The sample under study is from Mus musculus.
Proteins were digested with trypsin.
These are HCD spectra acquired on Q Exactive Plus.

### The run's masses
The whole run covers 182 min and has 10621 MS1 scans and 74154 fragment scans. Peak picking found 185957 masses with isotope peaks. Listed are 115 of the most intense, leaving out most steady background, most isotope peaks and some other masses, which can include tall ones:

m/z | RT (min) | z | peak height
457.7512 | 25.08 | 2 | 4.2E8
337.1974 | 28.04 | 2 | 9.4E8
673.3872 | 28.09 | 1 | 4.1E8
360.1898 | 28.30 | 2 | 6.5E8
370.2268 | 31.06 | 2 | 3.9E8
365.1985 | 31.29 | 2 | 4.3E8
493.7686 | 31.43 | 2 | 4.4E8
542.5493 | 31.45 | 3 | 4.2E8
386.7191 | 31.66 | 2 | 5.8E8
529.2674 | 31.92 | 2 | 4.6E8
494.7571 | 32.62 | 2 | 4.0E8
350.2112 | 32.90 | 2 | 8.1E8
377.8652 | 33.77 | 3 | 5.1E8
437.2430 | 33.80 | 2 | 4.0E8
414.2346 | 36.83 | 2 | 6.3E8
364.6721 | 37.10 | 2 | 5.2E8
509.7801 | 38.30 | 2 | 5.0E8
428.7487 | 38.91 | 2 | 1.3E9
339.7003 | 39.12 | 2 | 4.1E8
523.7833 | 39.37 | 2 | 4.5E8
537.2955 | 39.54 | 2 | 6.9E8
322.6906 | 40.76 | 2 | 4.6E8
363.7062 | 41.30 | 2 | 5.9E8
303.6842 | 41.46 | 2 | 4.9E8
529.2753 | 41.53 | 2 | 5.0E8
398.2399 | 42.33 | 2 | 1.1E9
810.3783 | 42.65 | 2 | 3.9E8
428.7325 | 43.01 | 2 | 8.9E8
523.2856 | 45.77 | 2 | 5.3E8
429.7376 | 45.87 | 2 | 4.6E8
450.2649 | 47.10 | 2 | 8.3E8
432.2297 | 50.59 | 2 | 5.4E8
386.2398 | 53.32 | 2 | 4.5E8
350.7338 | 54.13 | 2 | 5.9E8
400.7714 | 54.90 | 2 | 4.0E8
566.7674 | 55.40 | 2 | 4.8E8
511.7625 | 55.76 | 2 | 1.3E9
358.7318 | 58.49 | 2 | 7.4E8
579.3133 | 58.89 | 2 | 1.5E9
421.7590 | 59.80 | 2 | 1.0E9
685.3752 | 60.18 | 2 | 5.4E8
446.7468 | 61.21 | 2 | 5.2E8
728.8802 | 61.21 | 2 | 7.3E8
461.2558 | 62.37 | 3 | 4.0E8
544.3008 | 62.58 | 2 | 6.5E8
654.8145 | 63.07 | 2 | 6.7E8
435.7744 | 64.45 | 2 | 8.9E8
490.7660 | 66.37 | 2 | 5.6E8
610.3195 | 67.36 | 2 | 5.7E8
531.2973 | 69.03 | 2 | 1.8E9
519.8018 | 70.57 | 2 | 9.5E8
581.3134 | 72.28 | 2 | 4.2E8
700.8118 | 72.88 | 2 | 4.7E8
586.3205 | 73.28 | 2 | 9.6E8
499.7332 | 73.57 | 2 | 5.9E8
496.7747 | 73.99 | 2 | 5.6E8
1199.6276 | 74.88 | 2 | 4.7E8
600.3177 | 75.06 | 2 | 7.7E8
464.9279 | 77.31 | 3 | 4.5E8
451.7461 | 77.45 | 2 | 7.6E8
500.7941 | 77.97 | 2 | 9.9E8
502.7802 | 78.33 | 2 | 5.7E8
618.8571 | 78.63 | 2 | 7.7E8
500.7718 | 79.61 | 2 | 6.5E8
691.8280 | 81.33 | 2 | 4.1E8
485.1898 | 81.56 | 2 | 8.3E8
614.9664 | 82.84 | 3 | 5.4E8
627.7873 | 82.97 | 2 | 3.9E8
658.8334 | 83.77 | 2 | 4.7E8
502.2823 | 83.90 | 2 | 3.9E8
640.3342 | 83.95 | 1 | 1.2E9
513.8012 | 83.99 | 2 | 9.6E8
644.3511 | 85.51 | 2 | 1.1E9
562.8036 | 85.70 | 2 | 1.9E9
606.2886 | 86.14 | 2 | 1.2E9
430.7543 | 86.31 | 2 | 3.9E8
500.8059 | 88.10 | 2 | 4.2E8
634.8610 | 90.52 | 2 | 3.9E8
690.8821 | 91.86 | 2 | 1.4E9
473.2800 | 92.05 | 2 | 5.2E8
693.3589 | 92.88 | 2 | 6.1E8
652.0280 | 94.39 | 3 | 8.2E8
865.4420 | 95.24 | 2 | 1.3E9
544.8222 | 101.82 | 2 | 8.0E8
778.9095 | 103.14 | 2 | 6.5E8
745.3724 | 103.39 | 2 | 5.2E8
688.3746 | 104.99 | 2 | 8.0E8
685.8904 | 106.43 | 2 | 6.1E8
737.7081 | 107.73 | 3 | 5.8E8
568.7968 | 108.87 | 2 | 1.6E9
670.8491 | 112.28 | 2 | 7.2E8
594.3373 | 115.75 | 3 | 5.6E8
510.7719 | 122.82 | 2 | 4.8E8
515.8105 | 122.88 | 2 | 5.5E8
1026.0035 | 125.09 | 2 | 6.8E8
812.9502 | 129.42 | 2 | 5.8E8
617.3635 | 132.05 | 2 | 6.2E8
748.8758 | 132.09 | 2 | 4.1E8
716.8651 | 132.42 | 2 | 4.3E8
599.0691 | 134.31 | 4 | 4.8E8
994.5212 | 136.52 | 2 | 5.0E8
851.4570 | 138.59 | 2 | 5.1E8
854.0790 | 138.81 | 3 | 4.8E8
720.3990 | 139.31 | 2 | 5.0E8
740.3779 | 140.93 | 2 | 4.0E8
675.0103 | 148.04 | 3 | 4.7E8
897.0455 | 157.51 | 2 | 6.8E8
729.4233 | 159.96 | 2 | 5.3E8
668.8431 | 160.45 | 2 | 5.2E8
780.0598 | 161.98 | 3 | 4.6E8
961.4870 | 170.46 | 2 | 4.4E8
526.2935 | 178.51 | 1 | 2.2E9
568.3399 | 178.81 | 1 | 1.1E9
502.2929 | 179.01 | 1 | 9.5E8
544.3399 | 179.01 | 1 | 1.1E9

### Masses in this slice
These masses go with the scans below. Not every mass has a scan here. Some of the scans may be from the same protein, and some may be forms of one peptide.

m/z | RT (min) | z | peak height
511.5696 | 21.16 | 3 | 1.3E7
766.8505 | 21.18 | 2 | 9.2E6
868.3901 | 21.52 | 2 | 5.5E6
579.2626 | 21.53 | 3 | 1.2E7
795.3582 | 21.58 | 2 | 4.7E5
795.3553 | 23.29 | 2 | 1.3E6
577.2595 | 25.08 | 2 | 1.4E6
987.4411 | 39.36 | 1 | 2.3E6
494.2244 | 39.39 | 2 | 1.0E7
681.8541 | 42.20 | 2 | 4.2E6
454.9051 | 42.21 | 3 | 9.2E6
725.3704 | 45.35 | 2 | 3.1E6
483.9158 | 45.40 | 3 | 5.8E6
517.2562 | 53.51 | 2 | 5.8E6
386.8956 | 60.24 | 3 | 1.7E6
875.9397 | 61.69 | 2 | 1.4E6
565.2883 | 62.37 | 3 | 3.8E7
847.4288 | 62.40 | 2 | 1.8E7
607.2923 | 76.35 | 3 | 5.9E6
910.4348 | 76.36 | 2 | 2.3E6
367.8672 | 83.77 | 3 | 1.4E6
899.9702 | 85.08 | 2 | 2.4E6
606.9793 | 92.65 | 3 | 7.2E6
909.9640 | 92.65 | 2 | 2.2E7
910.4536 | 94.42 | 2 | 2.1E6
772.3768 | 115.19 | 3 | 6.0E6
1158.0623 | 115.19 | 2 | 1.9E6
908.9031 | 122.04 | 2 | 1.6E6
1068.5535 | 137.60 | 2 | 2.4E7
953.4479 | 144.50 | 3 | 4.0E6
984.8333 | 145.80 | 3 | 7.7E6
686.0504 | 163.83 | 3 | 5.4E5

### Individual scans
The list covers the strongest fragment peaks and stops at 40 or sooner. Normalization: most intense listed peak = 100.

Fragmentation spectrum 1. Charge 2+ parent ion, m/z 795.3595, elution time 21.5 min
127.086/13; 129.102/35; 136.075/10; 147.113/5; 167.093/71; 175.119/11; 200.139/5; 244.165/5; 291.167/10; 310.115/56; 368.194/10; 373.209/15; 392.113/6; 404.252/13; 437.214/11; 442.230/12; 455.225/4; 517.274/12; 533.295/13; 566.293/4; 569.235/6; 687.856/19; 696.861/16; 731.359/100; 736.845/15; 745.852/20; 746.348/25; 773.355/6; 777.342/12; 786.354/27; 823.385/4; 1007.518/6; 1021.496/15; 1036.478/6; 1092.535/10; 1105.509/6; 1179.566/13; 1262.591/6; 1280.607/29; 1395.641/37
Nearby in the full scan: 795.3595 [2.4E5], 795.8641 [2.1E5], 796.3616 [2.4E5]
Candidate: H(cam)DTSASTQSTPASSR (0.70); (cam)-HDTSASTQSTPASSR (0.20)
Too few site-determining ions to place the modification firmly.
From: Spectrin beta chain, non-erythrocytic 1 (Sptbn1, Q62261)
Matched peaks for the leading candidate: 167.09 is a1, 175.12 is y1, 310.12 is b2, 517.27 is y5, 569.24 is b5, 786.35 is prec-18(2+), 1021.50 is y10, 1092.54 is y11, 1179.57 is y12, 1262.59 is y13-18, 1280.61 is y13, 1395.64 is y14

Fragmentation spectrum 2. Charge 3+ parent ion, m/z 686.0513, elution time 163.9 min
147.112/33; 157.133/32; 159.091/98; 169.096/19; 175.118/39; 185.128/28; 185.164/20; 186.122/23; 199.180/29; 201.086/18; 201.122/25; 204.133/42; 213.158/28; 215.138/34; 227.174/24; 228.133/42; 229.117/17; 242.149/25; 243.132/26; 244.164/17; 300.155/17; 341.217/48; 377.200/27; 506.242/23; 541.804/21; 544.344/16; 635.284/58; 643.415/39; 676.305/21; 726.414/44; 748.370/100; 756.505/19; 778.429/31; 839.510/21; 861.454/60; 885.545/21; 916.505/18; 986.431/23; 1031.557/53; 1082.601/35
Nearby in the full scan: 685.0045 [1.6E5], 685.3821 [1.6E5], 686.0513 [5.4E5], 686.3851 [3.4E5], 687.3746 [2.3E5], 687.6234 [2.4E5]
Candidate: LADLK(cam)QLWGLLIEETEK (0.60); (cam)-LADLKQLWGLLIEETEK (0.05)
Too few site-determining ions to place the modification firmly.
From: Spectrin beta chain, non-erythrocytic 1 (Sptbn1, Q62261), if the peptide is right
Matched peaks for the leading candidate: 147.11 is y1, 157.13 is a2, 159.09 is immonium W, 185.13 is b2, 199.18 is int LL-28, 201.12 is int DL-28, 215.14 is int IE-28, 227.17 is int LL, 229.12 is int DL, 242.15 is int QL, 243.13 is int IE, 300.16 is b3, 377.20 is y3, 506.24 is y4, 541.80 is b9(2+), 635.28 is y5, 726.41 is b6, 748.37 is y6, 839.51 is b7, 861.45 is y7, 1031.56 is y9, 1082.60 is b9

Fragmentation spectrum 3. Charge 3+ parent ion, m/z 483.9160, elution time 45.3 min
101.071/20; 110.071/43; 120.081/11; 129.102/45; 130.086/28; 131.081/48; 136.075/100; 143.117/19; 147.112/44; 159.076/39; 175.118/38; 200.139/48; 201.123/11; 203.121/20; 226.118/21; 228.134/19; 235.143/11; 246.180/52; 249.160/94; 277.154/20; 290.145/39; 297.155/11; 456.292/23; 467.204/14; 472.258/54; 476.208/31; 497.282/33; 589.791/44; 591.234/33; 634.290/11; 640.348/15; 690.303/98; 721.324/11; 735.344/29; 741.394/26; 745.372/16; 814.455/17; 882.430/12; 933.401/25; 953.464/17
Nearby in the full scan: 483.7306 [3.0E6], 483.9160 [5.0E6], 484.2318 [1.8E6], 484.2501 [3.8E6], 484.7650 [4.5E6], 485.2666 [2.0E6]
Candidate: SALPQAHAESPDVK (0.99)
From: Spectrin beta chain, non-erythrocytic 1 (Sptbn1, Q62261)
Matched peaks: 101.07 is immonium Q, 110.07 is immonium H, 129.10 is y1-18, 130.09 is y1-17, 131.08 is a2, 147.11 is y1, 159.08 is b2, 246.18 is y2, 297.16 is int PQA, 589.79 is y11(2+), 634.29 is int PQAHAE, 745.37 is y7, 882.43 is y8, 953.46 is y9

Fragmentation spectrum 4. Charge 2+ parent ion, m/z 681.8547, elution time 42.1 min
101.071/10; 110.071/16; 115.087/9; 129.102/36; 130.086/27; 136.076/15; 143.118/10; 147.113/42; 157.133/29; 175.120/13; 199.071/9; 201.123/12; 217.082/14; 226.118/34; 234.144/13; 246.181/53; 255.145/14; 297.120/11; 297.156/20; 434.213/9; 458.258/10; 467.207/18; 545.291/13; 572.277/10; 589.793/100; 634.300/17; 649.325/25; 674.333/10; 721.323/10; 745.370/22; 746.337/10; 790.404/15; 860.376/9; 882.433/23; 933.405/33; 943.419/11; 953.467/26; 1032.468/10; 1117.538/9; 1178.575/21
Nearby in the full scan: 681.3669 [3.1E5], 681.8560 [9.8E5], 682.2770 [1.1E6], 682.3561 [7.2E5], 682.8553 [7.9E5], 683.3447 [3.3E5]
Compared with scan 3, the neutral mass is about 87.03 Da lighter. The peaks in common include scan 3's y1, y2, y7, y8, y9 and y11(2+).
Candidate: ALPQAHAESPDVK (0.99)
From: Spectrin beta chain, non-erythrocytic 1 (Sptbn1, Q62261)
Matched peaks: 101.07 is immonium Q, 110.07 is immonium H, 129.10 is y1-18, 130.09 is y1-17, 147.11 is y1, 157.13 is a2, 199.07 is int ES-18, 217.08 is int ES, 226.12 is int PQ, 246.18 is y2, 297.16 is int PQA, 434.21 is int PQAH, 458.26 is y4, 545.29 is y5, 589.79 is y11(2+), 674.33 is y6, 745.37 is y7, 882.43 is y8, 953.47 is y9, 1178.58 is y11

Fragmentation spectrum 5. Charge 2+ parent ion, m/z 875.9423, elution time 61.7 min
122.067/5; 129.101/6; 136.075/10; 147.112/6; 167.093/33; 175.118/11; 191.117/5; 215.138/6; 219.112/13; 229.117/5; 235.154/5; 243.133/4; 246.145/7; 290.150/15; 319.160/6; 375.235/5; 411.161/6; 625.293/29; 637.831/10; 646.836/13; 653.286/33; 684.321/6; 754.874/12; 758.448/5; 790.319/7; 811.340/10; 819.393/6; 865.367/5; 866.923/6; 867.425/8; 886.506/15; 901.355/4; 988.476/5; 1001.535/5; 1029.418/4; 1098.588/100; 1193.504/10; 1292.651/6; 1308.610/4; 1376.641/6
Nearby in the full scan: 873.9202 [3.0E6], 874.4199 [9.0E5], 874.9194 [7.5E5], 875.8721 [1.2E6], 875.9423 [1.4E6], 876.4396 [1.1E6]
Candidate: LESEH(cam)PDQAQAILSR (0.75)
From: Spectrin beta chain, non-erythrocytic 1 (Sptbn1, Q62261), if the peptide is right
Matched peaks: 175.12 is y1, 215.14 is a2, 243.13 is b2, 375.24 is y3, 411.16 is int SEH(cam), 625.29 is a5, 637.83 is y11-18(2+), 646.84 is y11(2+), 653.29 is b5, 754.87 is y13(2+), 758.45 is y7, 819.39 is y14(2+), 865.37 is b7, 866.92 is prec-18(2+), 867.43 is prec-17(2+), 886.51 is y8, 1001.54 is y9, 1098.59 is y10, 1376.64 is b12

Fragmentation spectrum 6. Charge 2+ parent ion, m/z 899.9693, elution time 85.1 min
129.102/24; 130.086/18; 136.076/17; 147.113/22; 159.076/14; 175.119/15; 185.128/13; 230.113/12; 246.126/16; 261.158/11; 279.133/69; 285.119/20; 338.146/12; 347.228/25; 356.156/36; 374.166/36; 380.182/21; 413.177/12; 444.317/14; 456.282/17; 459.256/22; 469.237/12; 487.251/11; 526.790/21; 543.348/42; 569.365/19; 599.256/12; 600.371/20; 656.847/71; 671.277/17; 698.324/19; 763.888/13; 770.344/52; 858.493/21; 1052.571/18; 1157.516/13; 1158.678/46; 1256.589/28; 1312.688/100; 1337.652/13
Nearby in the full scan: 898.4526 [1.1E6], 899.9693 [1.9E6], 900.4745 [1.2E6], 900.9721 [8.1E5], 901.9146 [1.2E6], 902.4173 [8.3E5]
Candidate: SAASGIPYH(cam)SEVPVSLK (0.90)
From: Spectrin beta chain, non-erythrocytic 1 (Sptbn1, Q62261)
Matched peaks: 129.10 is y1-18, 130.09 is y1-17, 136.08 is immonium Y, 147.11 is y1, 159.08 is b2, 230.11 is b3, 347.23 is y3, 356.16 is b5-18, 374.17 is b5, 459.26 is a6, 469.24 is b6-18, 487.25 is b6, 526.79 is y9(2+), 543.35 is y5, 656.85 is y11(2+), 671.28 is int PYH(cam)SE, 770.34 is int PYH(cam)SEV, 858.49 is y8, 1052.57 is y9, 1157.52 is b11, 1256.59 is b12, 1312.69 is y11

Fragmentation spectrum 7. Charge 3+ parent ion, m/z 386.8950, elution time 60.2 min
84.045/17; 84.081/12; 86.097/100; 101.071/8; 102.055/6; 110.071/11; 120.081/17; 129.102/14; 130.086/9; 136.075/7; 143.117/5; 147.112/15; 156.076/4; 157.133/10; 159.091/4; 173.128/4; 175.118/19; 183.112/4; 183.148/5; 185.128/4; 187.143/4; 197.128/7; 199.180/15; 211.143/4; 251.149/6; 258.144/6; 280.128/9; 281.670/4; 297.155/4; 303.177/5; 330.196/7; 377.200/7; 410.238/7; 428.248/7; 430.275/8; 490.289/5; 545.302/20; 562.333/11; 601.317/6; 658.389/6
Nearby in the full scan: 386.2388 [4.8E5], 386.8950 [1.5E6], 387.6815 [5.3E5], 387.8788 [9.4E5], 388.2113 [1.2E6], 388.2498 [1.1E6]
Candidate: (cam)-EKLLQLTEK (0.35); EK(cam)LLQLTEK (0.35)
Too few site-determining ions to place the modification firmly.
From: Spectrin beta chain, non-erythrocytic 1 (Sptbn1, Q62261), if the peptide is right
Matched peaks for the leading candidate: 84.05 is immonium E-18, 84.08 is immonium K-17, 86.10 is immonium L/I, 101.07 is immonium Q, 102.06 is immonium E, 129.10 is y1-18, 130.09 is y1-17, 147.11 is y1, 258.14 is y2-18, 297.16 is b2-18, 377.20 is y3, 410.24 is b3-18, 428.25 is b3, 490.29 is y4, 601.32 is y5-17

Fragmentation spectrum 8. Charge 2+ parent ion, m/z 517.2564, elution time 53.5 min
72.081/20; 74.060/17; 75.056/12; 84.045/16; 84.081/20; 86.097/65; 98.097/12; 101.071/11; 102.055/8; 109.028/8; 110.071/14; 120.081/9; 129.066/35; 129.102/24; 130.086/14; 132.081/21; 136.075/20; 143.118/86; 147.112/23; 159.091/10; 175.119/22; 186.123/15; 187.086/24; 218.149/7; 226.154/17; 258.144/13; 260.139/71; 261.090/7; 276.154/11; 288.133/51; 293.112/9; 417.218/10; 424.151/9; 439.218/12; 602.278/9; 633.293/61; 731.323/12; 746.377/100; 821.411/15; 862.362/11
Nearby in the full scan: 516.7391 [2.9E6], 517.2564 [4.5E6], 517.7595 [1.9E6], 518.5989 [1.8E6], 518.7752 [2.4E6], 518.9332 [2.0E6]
Candidate: TWLSENQR (0.99)
From: Spectrin beta chain, non-erythrocytic 1 (Sptbn1, Q62261)
Matched peaks: 74.06 is a1, 84.05 is immonium E-18, 86.10 is immonium L/I, 101.07 is immonium Q, 102.06 is immonium E, 159.09 is immonium W, 175.12 is y1, 260.14 is a2, 288.13 is b2, 417.22 is y3, 633.29 is y5, 746.38 is y6

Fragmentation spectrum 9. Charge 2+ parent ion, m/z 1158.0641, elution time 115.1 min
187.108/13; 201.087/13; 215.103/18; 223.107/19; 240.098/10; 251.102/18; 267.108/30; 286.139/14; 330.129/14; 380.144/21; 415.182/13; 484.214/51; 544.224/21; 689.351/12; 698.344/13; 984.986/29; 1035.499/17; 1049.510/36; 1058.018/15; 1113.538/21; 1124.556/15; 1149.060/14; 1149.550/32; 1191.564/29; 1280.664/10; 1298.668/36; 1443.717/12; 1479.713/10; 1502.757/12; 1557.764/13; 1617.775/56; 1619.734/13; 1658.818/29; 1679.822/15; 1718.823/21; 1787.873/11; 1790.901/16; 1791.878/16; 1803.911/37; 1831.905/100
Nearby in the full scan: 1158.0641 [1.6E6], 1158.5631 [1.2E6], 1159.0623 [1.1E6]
Candidate: DVAEEITNYRPTIDTLHEQA (0.99)
From: Spectrin beta chain, non-erythrocytic 1 (Sptbn1, Q62261)
Matched peaks: 187.11 is a2, 201.09 is y2-17, 215.10 is b2, 267.11 is int HE, 286.14 is b3, 330.13 is y3-17, 415.18 is b4, 484.21 is y4, 544.22 is b5, 698.34 is y6, 984.99 is b17(2+), 1049.51 is b18(2+), 1113.54 is b19(2+), 1124.56 is y10, 1149.06 is prec-18(2+), 1149.55 is prec-17(2+), 1191.56 is b10, 1280.66 is y11, 1443.72 is y12, 1502.76 is b13, 1557.76 is y13, 1617.78 is b14, 1658.82 is y14, 1718.82 is b15, 1803.91 is a16, 1831.91 is b16

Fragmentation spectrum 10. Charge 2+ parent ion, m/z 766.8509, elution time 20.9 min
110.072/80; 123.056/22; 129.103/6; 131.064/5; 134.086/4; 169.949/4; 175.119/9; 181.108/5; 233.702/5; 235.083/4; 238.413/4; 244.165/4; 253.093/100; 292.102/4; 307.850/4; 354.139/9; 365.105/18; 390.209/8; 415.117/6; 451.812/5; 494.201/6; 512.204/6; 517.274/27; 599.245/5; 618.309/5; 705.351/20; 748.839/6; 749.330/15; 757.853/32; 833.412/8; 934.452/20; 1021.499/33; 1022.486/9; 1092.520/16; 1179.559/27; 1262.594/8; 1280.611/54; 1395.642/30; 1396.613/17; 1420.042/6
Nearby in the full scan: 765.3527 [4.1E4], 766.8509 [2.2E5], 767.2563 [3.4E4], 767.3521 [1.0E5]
Candidate: HDTSASTQSTPASSR (0.99)
From: Spectrin beta chain, non-erythrocytic 1 (Sptbn1, Q62261)
Matched peaks: 110.07 is immonium H, 175.12 is y1, 235.08 is b2-18, 253.09 is b2, 354.14 is b3, 494.20 is b5-18, 512.20 is b5, 517.27 is y5, 599.25 is b6, 618.31 is y6, 705.35 is y7, 757.85 is prec-18(2+), 833.41 is y8, 934.45 is y9, 1021.50 is y10, 1092.52 is y11, 1179.56 is y12, 1262.59 is y13-18, 1280.61 is y13, 1395.64 is y14

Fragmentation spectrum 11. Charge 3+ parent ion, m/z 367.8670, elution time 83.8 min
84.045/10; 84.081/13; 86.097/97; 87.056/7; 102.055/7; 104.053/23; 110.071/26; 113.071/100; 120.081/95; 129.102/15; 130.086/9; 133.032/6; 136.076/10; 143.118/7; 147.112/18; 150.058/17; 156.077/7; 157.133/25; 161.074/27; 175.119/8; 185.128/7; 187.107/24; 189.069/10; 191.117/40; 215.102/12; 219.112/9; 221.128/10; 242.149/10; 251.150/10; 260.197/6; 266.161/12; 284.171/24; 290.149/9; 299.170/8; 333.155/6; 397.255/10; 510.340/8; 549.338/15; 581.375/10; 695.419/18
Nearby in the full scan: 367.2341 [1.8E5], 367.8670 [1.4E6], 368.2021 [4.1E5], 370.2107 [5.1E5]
Candidate: GMAFNALIHK (0.99)
From: Spectrin beta chain, non-erythrocytic 1 (Sptbn1, Q62261)
Matched peaks: 84.08 is immonium K-17, 86.10 is immonium L/I, 87.06 is immonium N, 104.05 is immonium M, 110.07 is immonium H, 120.08 is immonium F, 129.10 is y1-18, 130.09 is y1-17, 147.11 is y1, 157.13 is int AL-28, 161.07 is a2, 185.13 is int AL, 189.07 is b2, 191.12 is int AF-28, 219.11 is int AF, 251.15 is int IH, 266.16 is y2-18, 284.17 is y2, 299.17 is int NAL, 333.16 is int AFN, 397.26 is y3, 510.34 is y4, 581.38 is y5, 695.42 is y6

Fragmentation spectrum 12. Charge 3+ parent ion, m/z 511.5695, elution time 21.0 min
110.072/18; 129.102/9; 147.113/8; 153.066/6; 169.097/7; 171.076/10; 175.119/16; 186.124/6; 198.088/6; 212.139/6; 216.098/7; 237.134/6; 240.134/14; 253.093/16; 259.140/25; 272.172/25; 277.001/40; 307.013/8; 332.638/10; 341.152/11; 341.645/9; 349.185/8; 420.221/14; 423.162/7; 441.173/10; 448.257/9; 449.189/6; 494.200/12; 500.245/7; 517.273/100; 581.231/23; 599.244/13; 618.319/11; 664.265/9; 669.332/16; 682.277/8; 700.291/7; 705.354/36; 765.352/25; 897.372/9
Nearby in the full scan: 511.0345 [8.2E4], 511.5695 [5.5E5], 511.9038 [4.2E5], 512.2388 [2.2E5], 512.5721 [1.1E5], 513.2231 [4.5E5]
Same neutral mass as scan 10, at another charge and at about the same time. Shared peaks include that scan's b2, b6, y1, y5, y6 and y7.
Candidate: HDTSASTQSTPASSR (0.99)
From: Spectrin beta chain, non-erythrocytic 1 (Sptbn1, Q62261)
Matched peaks: 110.07 is immonium H, 169.10 is int PA, 175.12 is y1, 198.09 is int QS-18, 216.10 is int QS, 253.09 is b2, 259.14 is y5(2+), 341.65 is b7-18(2+), 349.19 is y3, 420.22 is y4, 423.16 is b4-18, 441.17 is b4, 449.19 is b9-18(2+), 494.20 is b5-18, 500.25 is y5-17, 517.27 is y5, 581.23 is b6-18, 599.24 is b6, 618.32 is y6, 682.28 is b7-18, 700.29 is b7, 705.35 is y7, 897.37 is b9-18

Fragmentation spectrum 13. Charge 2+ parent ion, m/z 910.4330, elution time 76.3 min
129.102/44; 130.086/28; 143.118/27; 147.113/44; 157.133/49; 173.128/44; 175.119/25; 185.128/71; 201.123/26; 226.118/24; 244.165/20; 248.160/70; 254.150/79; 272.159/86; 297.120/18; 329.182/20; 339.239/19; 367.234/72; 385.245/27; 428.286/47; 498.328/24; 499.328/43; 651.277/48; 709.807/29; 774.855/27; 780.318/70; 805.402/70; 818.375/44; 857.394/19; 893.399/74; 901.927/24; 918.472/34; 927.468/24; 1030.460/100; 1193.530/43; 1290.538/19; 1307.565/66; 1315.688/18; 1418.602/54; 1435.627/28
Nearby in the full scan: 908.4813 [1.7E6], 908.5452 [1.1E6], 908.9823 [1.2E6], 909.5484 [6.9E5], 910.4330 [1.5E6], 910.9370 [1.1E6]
Candidate: ALSIQNYHLEC(cam)NETK (0.99)
From: Spectrin beta chain, non-erythrocytic 1 (Sptbn1, Q62261)
Matched peaks: 129.10 is y1-18, 130.09 is y1-17, 147.11 is y1, 157.13 is a2, 173.13 is int LS-28, 185.13 is b2, 201.12 is int LS, 244.17 is a3, 248.16 is y2, 254.15 is b3-18, 272.16 is b3, 329.18 is int SIQ, 367.23 is b4-18, 385.25 is b4, 651.28 is y5, 709.81 is y11-17(2+), 774.86 is y12(2+), 780.32 is y6, 818.38 is y13(2+), 893.40 is y7, 901.93 is prec-17(2+), 927.47 is b8, 1030.46 is y8, 1193.53 is y9, 1290.54 is y10-17, 1307.57 is y10, 1418.60 is y11-17, 1435.63 is y11

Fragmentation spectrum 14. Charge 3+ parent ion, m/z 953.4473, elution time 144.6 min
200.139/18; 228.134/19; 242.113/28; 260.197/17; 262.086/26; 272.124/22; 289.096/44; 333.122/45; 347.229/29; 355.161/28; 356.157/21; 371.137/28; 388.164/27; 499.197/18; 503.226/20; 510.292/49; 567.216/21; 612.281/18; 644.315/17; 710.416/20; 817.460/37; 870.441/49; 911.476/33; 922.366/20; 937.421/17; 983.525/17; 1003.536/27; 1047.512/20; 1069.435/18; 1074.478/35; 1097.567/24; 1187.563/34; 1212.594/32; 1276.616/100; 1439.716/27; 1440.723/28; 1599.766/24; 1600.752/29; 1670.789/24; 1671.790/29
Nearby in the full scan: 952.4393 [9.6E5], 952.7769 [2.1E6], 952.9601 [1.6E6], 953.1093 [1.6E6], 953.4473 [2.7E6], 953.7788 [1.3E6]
Candidate: (cam)-VDTVNNMADELINSGHSDAATIAEWK (0.30); VD(cam)TVNNMADELINSGHSDAATIAEWK (0.05)
Too few site-determining ions to place the modification firmly.
From: Spectrin beta chain, non-erythrocytic 1 (Sptbn1, Q62261), if the peptide is right
Matched peaks for the leading candidate: 272.12 is b2, 355.16 is b3-18, 1599.77 is y15

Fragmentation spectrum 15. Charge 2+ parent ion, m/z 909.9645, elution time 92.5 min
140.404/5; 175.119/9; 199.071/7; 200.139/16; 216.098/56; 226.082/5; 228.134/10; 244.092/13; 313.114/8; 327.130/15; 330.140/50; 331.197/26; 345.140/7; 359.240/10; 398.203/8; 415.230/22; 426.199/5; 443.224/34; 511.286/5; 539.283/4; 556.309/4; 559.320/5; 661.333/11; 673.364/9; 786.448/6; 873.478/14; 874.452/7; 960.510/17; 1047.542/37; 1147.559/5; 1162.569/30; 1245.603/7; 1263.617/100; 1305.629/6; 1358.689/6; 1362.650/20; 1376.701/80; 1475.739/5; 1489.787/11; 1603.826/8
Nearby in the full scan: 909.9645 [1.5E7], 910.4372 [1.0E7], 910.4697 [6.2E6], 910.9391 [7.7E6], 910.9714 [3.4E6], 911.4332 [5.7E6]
Candidate: SQNIITDSSSLNAEAIR (0.99)
From: Spectrin beta chain, non-erythrocytic 1 (Sptbn1, Q62261)
Matched peaks: 175.12 is y1, 199.07 is b2-17, 200.14 is int NI-28, 216.10 is b2, 228.13 is int NI, 313.11 is b3-17, 330.14 is b3, 359.24 is y3, 415.23 is a4, 426.20 is b4-17, 443.22 is b4, 539.28 is b5-17, 556.31 is b5, 559.32 is y5, 673.36 is y6, 786.45 is y7, 873.48 is y8, 960.51 is y9, 1047.54 is y10, 1162.57 is y11, 1245.60 is y12-18, 1263.62 is y12, 1358.69 is y13-18, 1376.70 is y13, 1489.79 is y14, 1603.83 is y15
Looks chimeric with: NETLGGTC(cam)LNVGC(cam)IPSK (2+), giving 244.09 is b2, 331.20 is y3, 345.14 is b3, 661.33 is y6, 1147.56 is y10, 1305.63 is y12, 1362.65 is y13, 1475.74 is y14

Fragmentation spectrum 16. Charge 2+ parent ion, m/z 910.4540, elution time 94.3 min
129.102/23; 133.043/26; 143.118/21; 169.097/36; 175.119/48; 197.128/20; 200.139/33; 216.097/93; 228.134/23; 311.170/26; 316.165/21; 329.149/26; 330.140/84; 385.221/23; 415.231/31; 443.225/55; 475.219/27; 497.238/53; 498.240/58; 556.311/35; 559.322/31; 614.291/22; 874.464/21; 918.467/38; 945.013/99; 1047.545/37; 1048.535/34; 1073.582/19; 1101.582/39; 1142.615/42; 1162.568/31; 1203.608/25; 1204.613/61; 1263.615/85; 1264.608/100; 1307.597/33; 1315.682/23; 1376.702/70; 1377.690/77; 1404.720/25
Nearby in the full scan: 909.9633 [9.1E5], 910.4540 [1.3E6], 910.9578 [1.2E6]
Candidate: SQNIITDSSSLN(deam)AEAIR (0.40)
From: Spectrin beta chain, non-erythrocytic 1 (Sptbn1, Q62261), if the peptide is right
Matched peaks: 175.12 is y1, 216.10 is b2, 330.14 is b3, 415.23 is a4, 443.23 is b4, 556.31 is b5, 559.32 is y5, 874.46 is y8, 1048.54 is y10, 1264.61 is y12, 1377.69 is y13

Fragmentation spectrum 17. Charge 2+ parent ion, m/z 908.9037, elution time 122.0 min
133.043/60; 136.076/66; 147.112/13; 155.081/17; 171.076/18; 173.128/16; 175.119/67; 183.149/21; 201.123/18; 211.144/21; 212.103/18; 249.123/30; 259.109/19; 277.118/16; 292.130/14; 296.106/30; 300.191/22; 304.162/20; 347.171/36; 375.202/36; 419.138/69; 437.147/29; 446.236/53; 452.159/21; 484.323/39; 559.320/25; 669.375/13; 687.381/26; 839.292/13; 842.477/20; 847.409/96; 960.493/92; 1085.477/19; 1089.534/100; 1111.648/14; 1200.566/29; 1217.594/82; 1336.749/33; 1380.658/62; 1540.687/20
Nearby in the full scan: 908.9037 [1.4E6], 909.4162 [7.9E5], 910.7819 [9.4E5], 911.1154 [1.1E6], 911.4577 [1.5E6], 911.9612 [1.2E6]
Candidate: EFC(cam)YQELC(cam)QLAAER (0.99)
From: Spectrin beta chain, non-erythrocytic 1 (Sptbn1, Q62261)
Matched peaks: 133.04 is immonium C(cam), 136.08 is immonium Y, 175.12 is y1, 249.12 is a2, 259.11 is b2-18, 277.12 is b2, 292.13 is int YQ, 304.16 is y2, 375.20 is y3, 419.14 is b3-18, 437.15 is b3, 446.24 is y4, 452.16 is int C(cam)YQ, 559.32 is y5, 687.38 is y6, 847.41 is y7, 960.49 is y8, 1089.53 is y9, 1200.57 is y10-17, 1217.59 is y10, 1380.66 is y11, 1540.69 is y12

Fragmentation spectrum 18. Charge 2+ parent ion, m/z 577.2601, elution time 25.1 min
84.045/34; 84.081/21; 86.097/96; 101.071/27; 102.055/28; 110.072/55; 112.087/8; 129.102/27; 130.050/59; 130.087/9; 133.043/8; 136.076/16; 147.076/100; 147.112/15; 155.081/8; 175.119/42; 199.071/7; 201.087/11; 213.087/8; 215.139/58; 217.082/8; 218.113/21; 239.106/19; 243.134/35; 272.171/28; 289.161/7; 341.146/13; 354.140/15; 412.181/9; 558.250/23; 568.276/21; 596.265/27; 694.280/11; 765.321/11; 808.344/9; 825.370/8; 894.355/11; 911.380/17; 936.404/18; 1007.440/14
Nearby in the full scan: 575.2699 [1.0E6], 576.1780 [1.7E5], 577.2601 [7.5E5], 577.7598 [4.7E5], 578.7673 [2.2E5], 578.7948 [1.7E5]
Candidate: LESEHPDQAQ (0.99)
From: Spectrin beta chain, non-erythrocytic 1 (Sptbn1, Q62261)
Matched peaks: 84.05 is immonium E-18, 86.10 is immonium L/I, 101.07 is immonium Q, 102.06 is immonium E, 110.07 is immonium H, 130.05 is y1-17, 147.08 is y1, 199.07 is int ES-18, 201.09 is y2-17, 213.09 is int PD, 215.14 is a2, 217.08 is int ES, 218.11 is y2, 243.13 is b2, 341.15 is int PDQ, 354.14 is int SEH, 412.18 is int PDQA, 558.25 is y5, 596.27 is b5, 808.34 is b7, 894.36 is y8-17, 911.38 is y8, 936.40 is b8, 1007.44 is b9

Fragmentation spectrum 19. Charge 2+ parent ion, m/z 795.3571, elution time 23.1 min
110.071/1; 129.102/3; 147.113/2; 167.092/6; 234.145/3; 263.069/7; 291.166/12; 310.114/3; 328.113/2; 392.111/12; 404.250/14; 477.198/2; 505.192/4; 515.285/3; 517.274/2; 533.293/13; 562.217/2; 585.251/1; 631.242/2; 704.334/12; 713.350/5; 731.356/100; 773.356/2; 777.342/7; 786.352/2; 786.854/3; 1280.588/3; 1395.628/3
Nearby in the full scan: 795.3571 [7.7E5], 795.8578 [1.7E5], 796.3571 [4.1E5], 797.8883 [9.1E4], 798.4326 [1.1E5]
Candidate: (cam)-HDTSASTQSTPASSR (0.20); H(cam)DTSASTQSTPASSR (0.20)
Too few site-determining ions to place the modification firmly.
From: Spectrin beta chain, non-erythrocytic 1 (Sptbn1, Q62261), if the peptide is right
Matched peaks for the leading candidate: 110.07 is immonium H, 167.09 is a1, 310.11 is b2, 517.27 is y5, 786.35 is prec-18(2+), 786.85 is prec-17(2+), 1280.59 is y13, 1395.63 is y14

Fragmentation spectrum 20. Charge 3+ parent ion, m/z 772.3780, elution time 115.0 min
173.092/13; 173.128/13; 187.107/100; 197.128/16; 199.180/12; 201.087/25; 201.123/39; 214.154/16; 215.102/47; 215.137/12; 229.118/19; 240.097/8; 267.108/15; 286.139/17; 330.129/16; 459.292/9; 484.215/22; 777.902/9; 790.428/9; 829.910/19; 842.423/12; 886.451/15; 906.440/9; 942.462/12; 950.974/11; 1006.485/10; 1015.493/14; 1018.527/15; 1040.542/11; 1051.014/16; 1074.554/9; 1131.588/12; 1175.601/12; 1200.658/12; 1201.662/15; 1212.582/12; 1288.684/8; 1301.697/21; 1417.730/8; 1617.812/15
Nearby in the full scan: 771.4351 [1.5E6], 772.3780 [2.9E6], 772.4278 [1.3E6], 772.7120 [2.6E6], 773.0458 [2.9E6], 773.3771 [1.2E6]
The same neutral mass as scan 9, at another charge and at about the same time. Shared peaks include that scan's b2, b3 and y4.
Candidate: DVAEEITNYRPTIDTLHEQA (0.90)
From: Spectrin beta chain, non-erythrocytic 1 (Sptbn1, Q62261)
Matched peaks: 187.11 is a2, 197.13 is int IT-18, 201.09 is y2-17, 201.12 is int ID-28, 215.10 is b2, 215.14 is int IT, 229.12 is int ID, 267.11 is int HE, 286.14 is b3, 330.13 is y3-17, 484.22 is y4, 829.91 is y14(2+), 886.45 is y15(2+), 942.46 is y16-17(2+), 950.97 is y16(2+), 1006.49 is y17-18(2+), 1015.49 is y17(2+), 1051.01 is y18(2+)

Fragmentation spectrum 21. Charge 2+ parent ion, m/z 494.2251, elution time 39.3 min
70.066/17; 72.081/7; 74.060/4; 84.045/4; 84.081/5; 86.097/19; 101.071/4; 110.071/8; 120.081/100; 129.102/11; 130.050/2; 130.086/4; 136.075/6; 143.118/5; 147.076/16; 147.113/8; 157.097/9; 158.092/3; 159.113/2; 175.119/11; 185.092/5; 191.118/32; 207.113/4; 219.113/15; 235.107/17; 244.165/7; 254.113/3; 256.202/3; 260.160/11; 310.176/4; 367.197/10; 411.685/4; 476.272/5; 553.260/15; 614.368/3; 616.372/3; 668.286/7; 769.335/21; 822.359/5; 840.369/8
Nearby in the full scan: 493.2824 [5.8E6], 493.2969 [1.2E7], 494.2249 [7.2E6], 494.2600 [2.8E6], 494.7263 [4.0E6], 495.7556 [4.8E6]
Candidate: FATDGEGYK (0.99)
From: Spectrin beta chain, non-erythrocytic 1 (Sptbn1, Q62261)
Matched peaks: 74.06 is immonium T, 84.05 is immonium E-18, 84.08 is immonium K-17, 120.08 is immonium F, 129.10 is y1-18, 130.09 is y1-17, 136.08 is immonium Y, 147.11 is y1, 191.12 is a2, 219.11 is b2, 310.18 is y2, 367.20 is y3, 411.69 is y8-18(2+), 553.26 is y5, 668.29 is y6, 769.34 is y7, 822.36 is y8-18, 840.37 is y8

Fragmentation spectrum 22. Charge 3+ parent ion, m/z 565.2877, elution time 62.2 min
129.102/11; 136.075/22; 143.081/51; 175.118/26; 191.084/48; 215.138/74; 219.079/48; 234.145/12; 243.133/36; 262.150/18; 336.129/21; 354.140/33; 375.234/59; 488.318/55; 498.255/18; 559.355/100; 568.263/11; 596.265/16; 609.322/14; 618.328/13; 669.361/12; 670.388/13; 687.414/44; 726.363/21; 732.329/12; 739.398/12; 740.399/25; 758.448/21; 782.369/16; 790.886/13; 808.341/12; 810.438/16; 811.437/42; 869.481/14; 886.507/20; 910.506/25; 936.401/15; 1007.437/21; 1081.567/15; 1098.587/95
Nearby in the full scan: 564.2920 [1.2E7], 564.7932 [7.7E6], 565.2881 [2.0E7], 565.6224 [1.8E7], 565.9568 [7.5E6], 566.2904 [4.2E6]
Compared with scan 18, this peptide measures about 540.34 Da heavier. The peaks in common include that scan's b2, b5, b7, b8 and b9. Moved by the same mass: scan 18's y1 to 687.41 (y6 here), y2 to 758.45 (y7 here), y5 to 1098.59 (y10 here).
Candidate: LESEHPDQAQAILSR (0.99)
From: Spectrin beta chain, non-erythrocytic 1 (Sptbn1, Q62261)
Matched peaks: 175.12 is y1, 215.14 is a2, 243.13 is b2, 262.15 is y2, 336.13 is int SEH-18, 354.14 is int SEH, 375.23 is y3, 488.32 is y4, 559.36 is y5, 596.27 is b5, 609.32 is y11-18(2+), 618.33 is y11(2+), 670.39 is y6-17, 687.41 is y6, 726.36 is y13(2+), 758.45 is y7, 782.37 is y14-17(2+), 790.89 is y14(2+), 808.34 is b7, 869.48 is y8-17, 886.51 is y8, 936.40 is b8, 1007.44 is b9, 1081.57 is y10-17, 1098.59 is y10

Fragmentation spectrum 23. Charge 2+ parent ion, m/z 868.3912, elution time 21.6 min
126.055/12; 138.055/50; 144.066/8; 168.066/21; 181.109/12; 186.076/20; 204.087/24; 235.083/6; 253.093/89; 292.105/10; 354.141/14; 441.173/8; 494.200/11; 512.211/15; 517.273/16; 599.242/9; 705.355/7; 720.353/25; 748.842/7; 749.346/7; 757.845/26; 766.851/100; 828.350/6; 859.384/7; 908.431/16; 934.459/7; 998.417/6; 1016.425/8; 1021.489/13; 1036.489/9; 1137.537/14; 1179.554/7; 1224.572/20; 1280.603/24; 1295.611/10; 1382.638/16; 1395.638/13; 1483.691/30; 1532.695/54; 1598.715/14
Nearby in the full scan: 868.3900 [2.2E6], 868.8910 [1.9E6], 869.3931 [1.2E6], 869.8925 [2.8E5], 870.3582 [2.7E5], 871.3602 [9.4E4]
Candidate: HDTSASTQSTPASSR with O-linked sugar of composition HexNAc1 (+203.079 Da); the site is not settled (0.90)
From: Spectrin beta chain, non-erythrocytic 1 (Sptbn1, Q62261)
Matched peaks: 138.06 is HexNAc fragment oxonium, 144.07 is HexNAc fragment oxonium, 168.07 is HexNAc-2H2O oxonium, 186.08 is HexNAc-H2O oxonium, 204.09 is HexNAc oxonium, 235.08 is b2-18, 253.09 is b2, 354.14 is b3, 441.17 is b4, 494.20 is b5-18, 512.21 is b5, 517.27 is y5, 599.24 is b6, 705.36 is y7, 766.85 is Y0(2+), 828.35 is b8, 934.46 is y9, 998.42 is b10-18, 1016.43 is b10, 1021.49 is y10, 1179.55 is y12, 1280.60 is y13, 1395.64 is y14, 1532.70 is Y0

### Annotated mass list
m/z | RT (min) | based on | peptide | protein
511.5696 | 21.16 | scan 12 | HDTSASTQSTPASSR | Sptbn1
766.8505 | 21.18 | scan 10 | HDTSASTQSTPASSR | Sptbn1
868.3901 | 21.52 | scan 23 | HDTSASTQSTPASSR + O-linked sugar of composition HexNAc1 (+203.079 Da) (site open) | Sptbn1
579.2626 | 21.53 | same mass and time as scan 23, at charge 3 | HDTSASTQSTPASSR with O-linked sugar of composition HexNAc1 (+203.079 Da); the site is not settled | Sptbn1
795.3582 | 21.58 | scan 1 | H(cam)DTSASTQSTPASSR (site uncertain) | Sptbn1
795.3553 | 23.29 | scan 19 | (cam)-HDTSASTQSTPASSR (only a guess) | Sptbn1, if the peptide is right
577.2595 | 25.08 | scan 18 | LESEHPDQAQ | Sptbn1
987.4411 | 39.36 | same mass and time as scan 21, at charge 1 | FATDGEGYK | Sptbn1
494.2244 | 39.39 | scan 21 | FATDGEGYK | Sptbn1
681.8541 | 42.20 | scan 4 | ALPQAHAESPDVK | Sptbn1
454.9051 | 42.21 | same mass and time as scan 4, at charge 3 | ALPQAHAESPDVK | Sptbn1
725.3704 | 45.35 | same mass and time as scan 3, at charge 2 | SALPQAHAESPDVK | Sptbn1
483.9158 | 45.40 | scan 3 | SALPQAHAESPDVK | Sptbn1
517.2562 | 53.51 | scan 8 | TWLSENQR | Sptbn1
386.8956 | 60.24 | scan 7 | (cam)-EKLLQLTEK (only a guess) | Sptbn1, if the peptide is right
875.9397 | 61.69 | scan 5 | LESEH(cam)PDQAQAILSR (uncertain) | Sptbn1, if the peptide is right
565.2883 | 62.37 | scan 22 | LESEHPDQAQAILSR | Sptbn1
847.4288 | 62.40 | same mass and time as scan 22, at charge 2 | LESEHPDQAQAILSR | Sptbn1
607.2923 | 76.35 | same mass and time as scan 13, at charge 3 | ALSIQNYHLEC(cam)NETK | Sptbn1
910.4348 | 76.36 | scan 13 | ALSIQNYHLEC(cam)NETK | Sptbn1
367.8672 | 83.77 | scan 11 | GMAFNALIHK | Sptbn1
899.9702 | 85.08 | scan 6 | SAASGIPYH(cam)SEVPVSLK | Sptbn1
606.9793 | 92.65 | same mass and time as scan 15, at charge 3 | SQNIITDSSSLNAEAIR | Sptbn1
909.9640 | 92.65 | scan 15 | SQNIITDSSSLNAEAIR | Sptbn1
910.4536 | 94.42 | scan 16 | SQNIITDSSSLN(deam)AEAIR (only a guess) | Sptbn1, if the peptide is right
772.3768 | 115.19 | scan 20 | DVAEEITNYRPTIDTLHEQA | Sptbn1
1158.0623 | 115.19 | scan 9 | DVAEEITNYRPTIDTLHEQA | Sptbn1
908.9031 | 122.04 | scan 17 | EFC(cam)YQELC(cam)QLAAER | Sptbn1
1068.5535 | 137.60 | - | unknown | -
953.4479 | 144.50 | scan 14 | (cam)-VDTVNNMADELINSGHSDAATIAEWK (only a guess) | Sptbn1, if the peptide is right
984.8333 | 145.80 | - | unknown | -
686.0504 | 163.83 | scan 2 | LADLK(cam)QLWGLLIEETEK (uncertain) | Sptbn1, if the peptide is right

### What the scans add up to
- Scans 1, 3, 4, 6, 8, 9, 10, 11, 12, 13, 15, 17, 18, 20, 21, 22 and 23: 13 peptides of Spectrin beta chain, non-erythrocytic 1 (Sptbn1, Q62261). These scans cover residues 205-214, 436-443, 594-602, 617-630, 788-821, 954-968, 1022-1036, 1548-1564, 2241-2257 and 2310-2324 of its 2363 residues. Scans 2, 5, 7, 14, 16 and 19 may belong here too.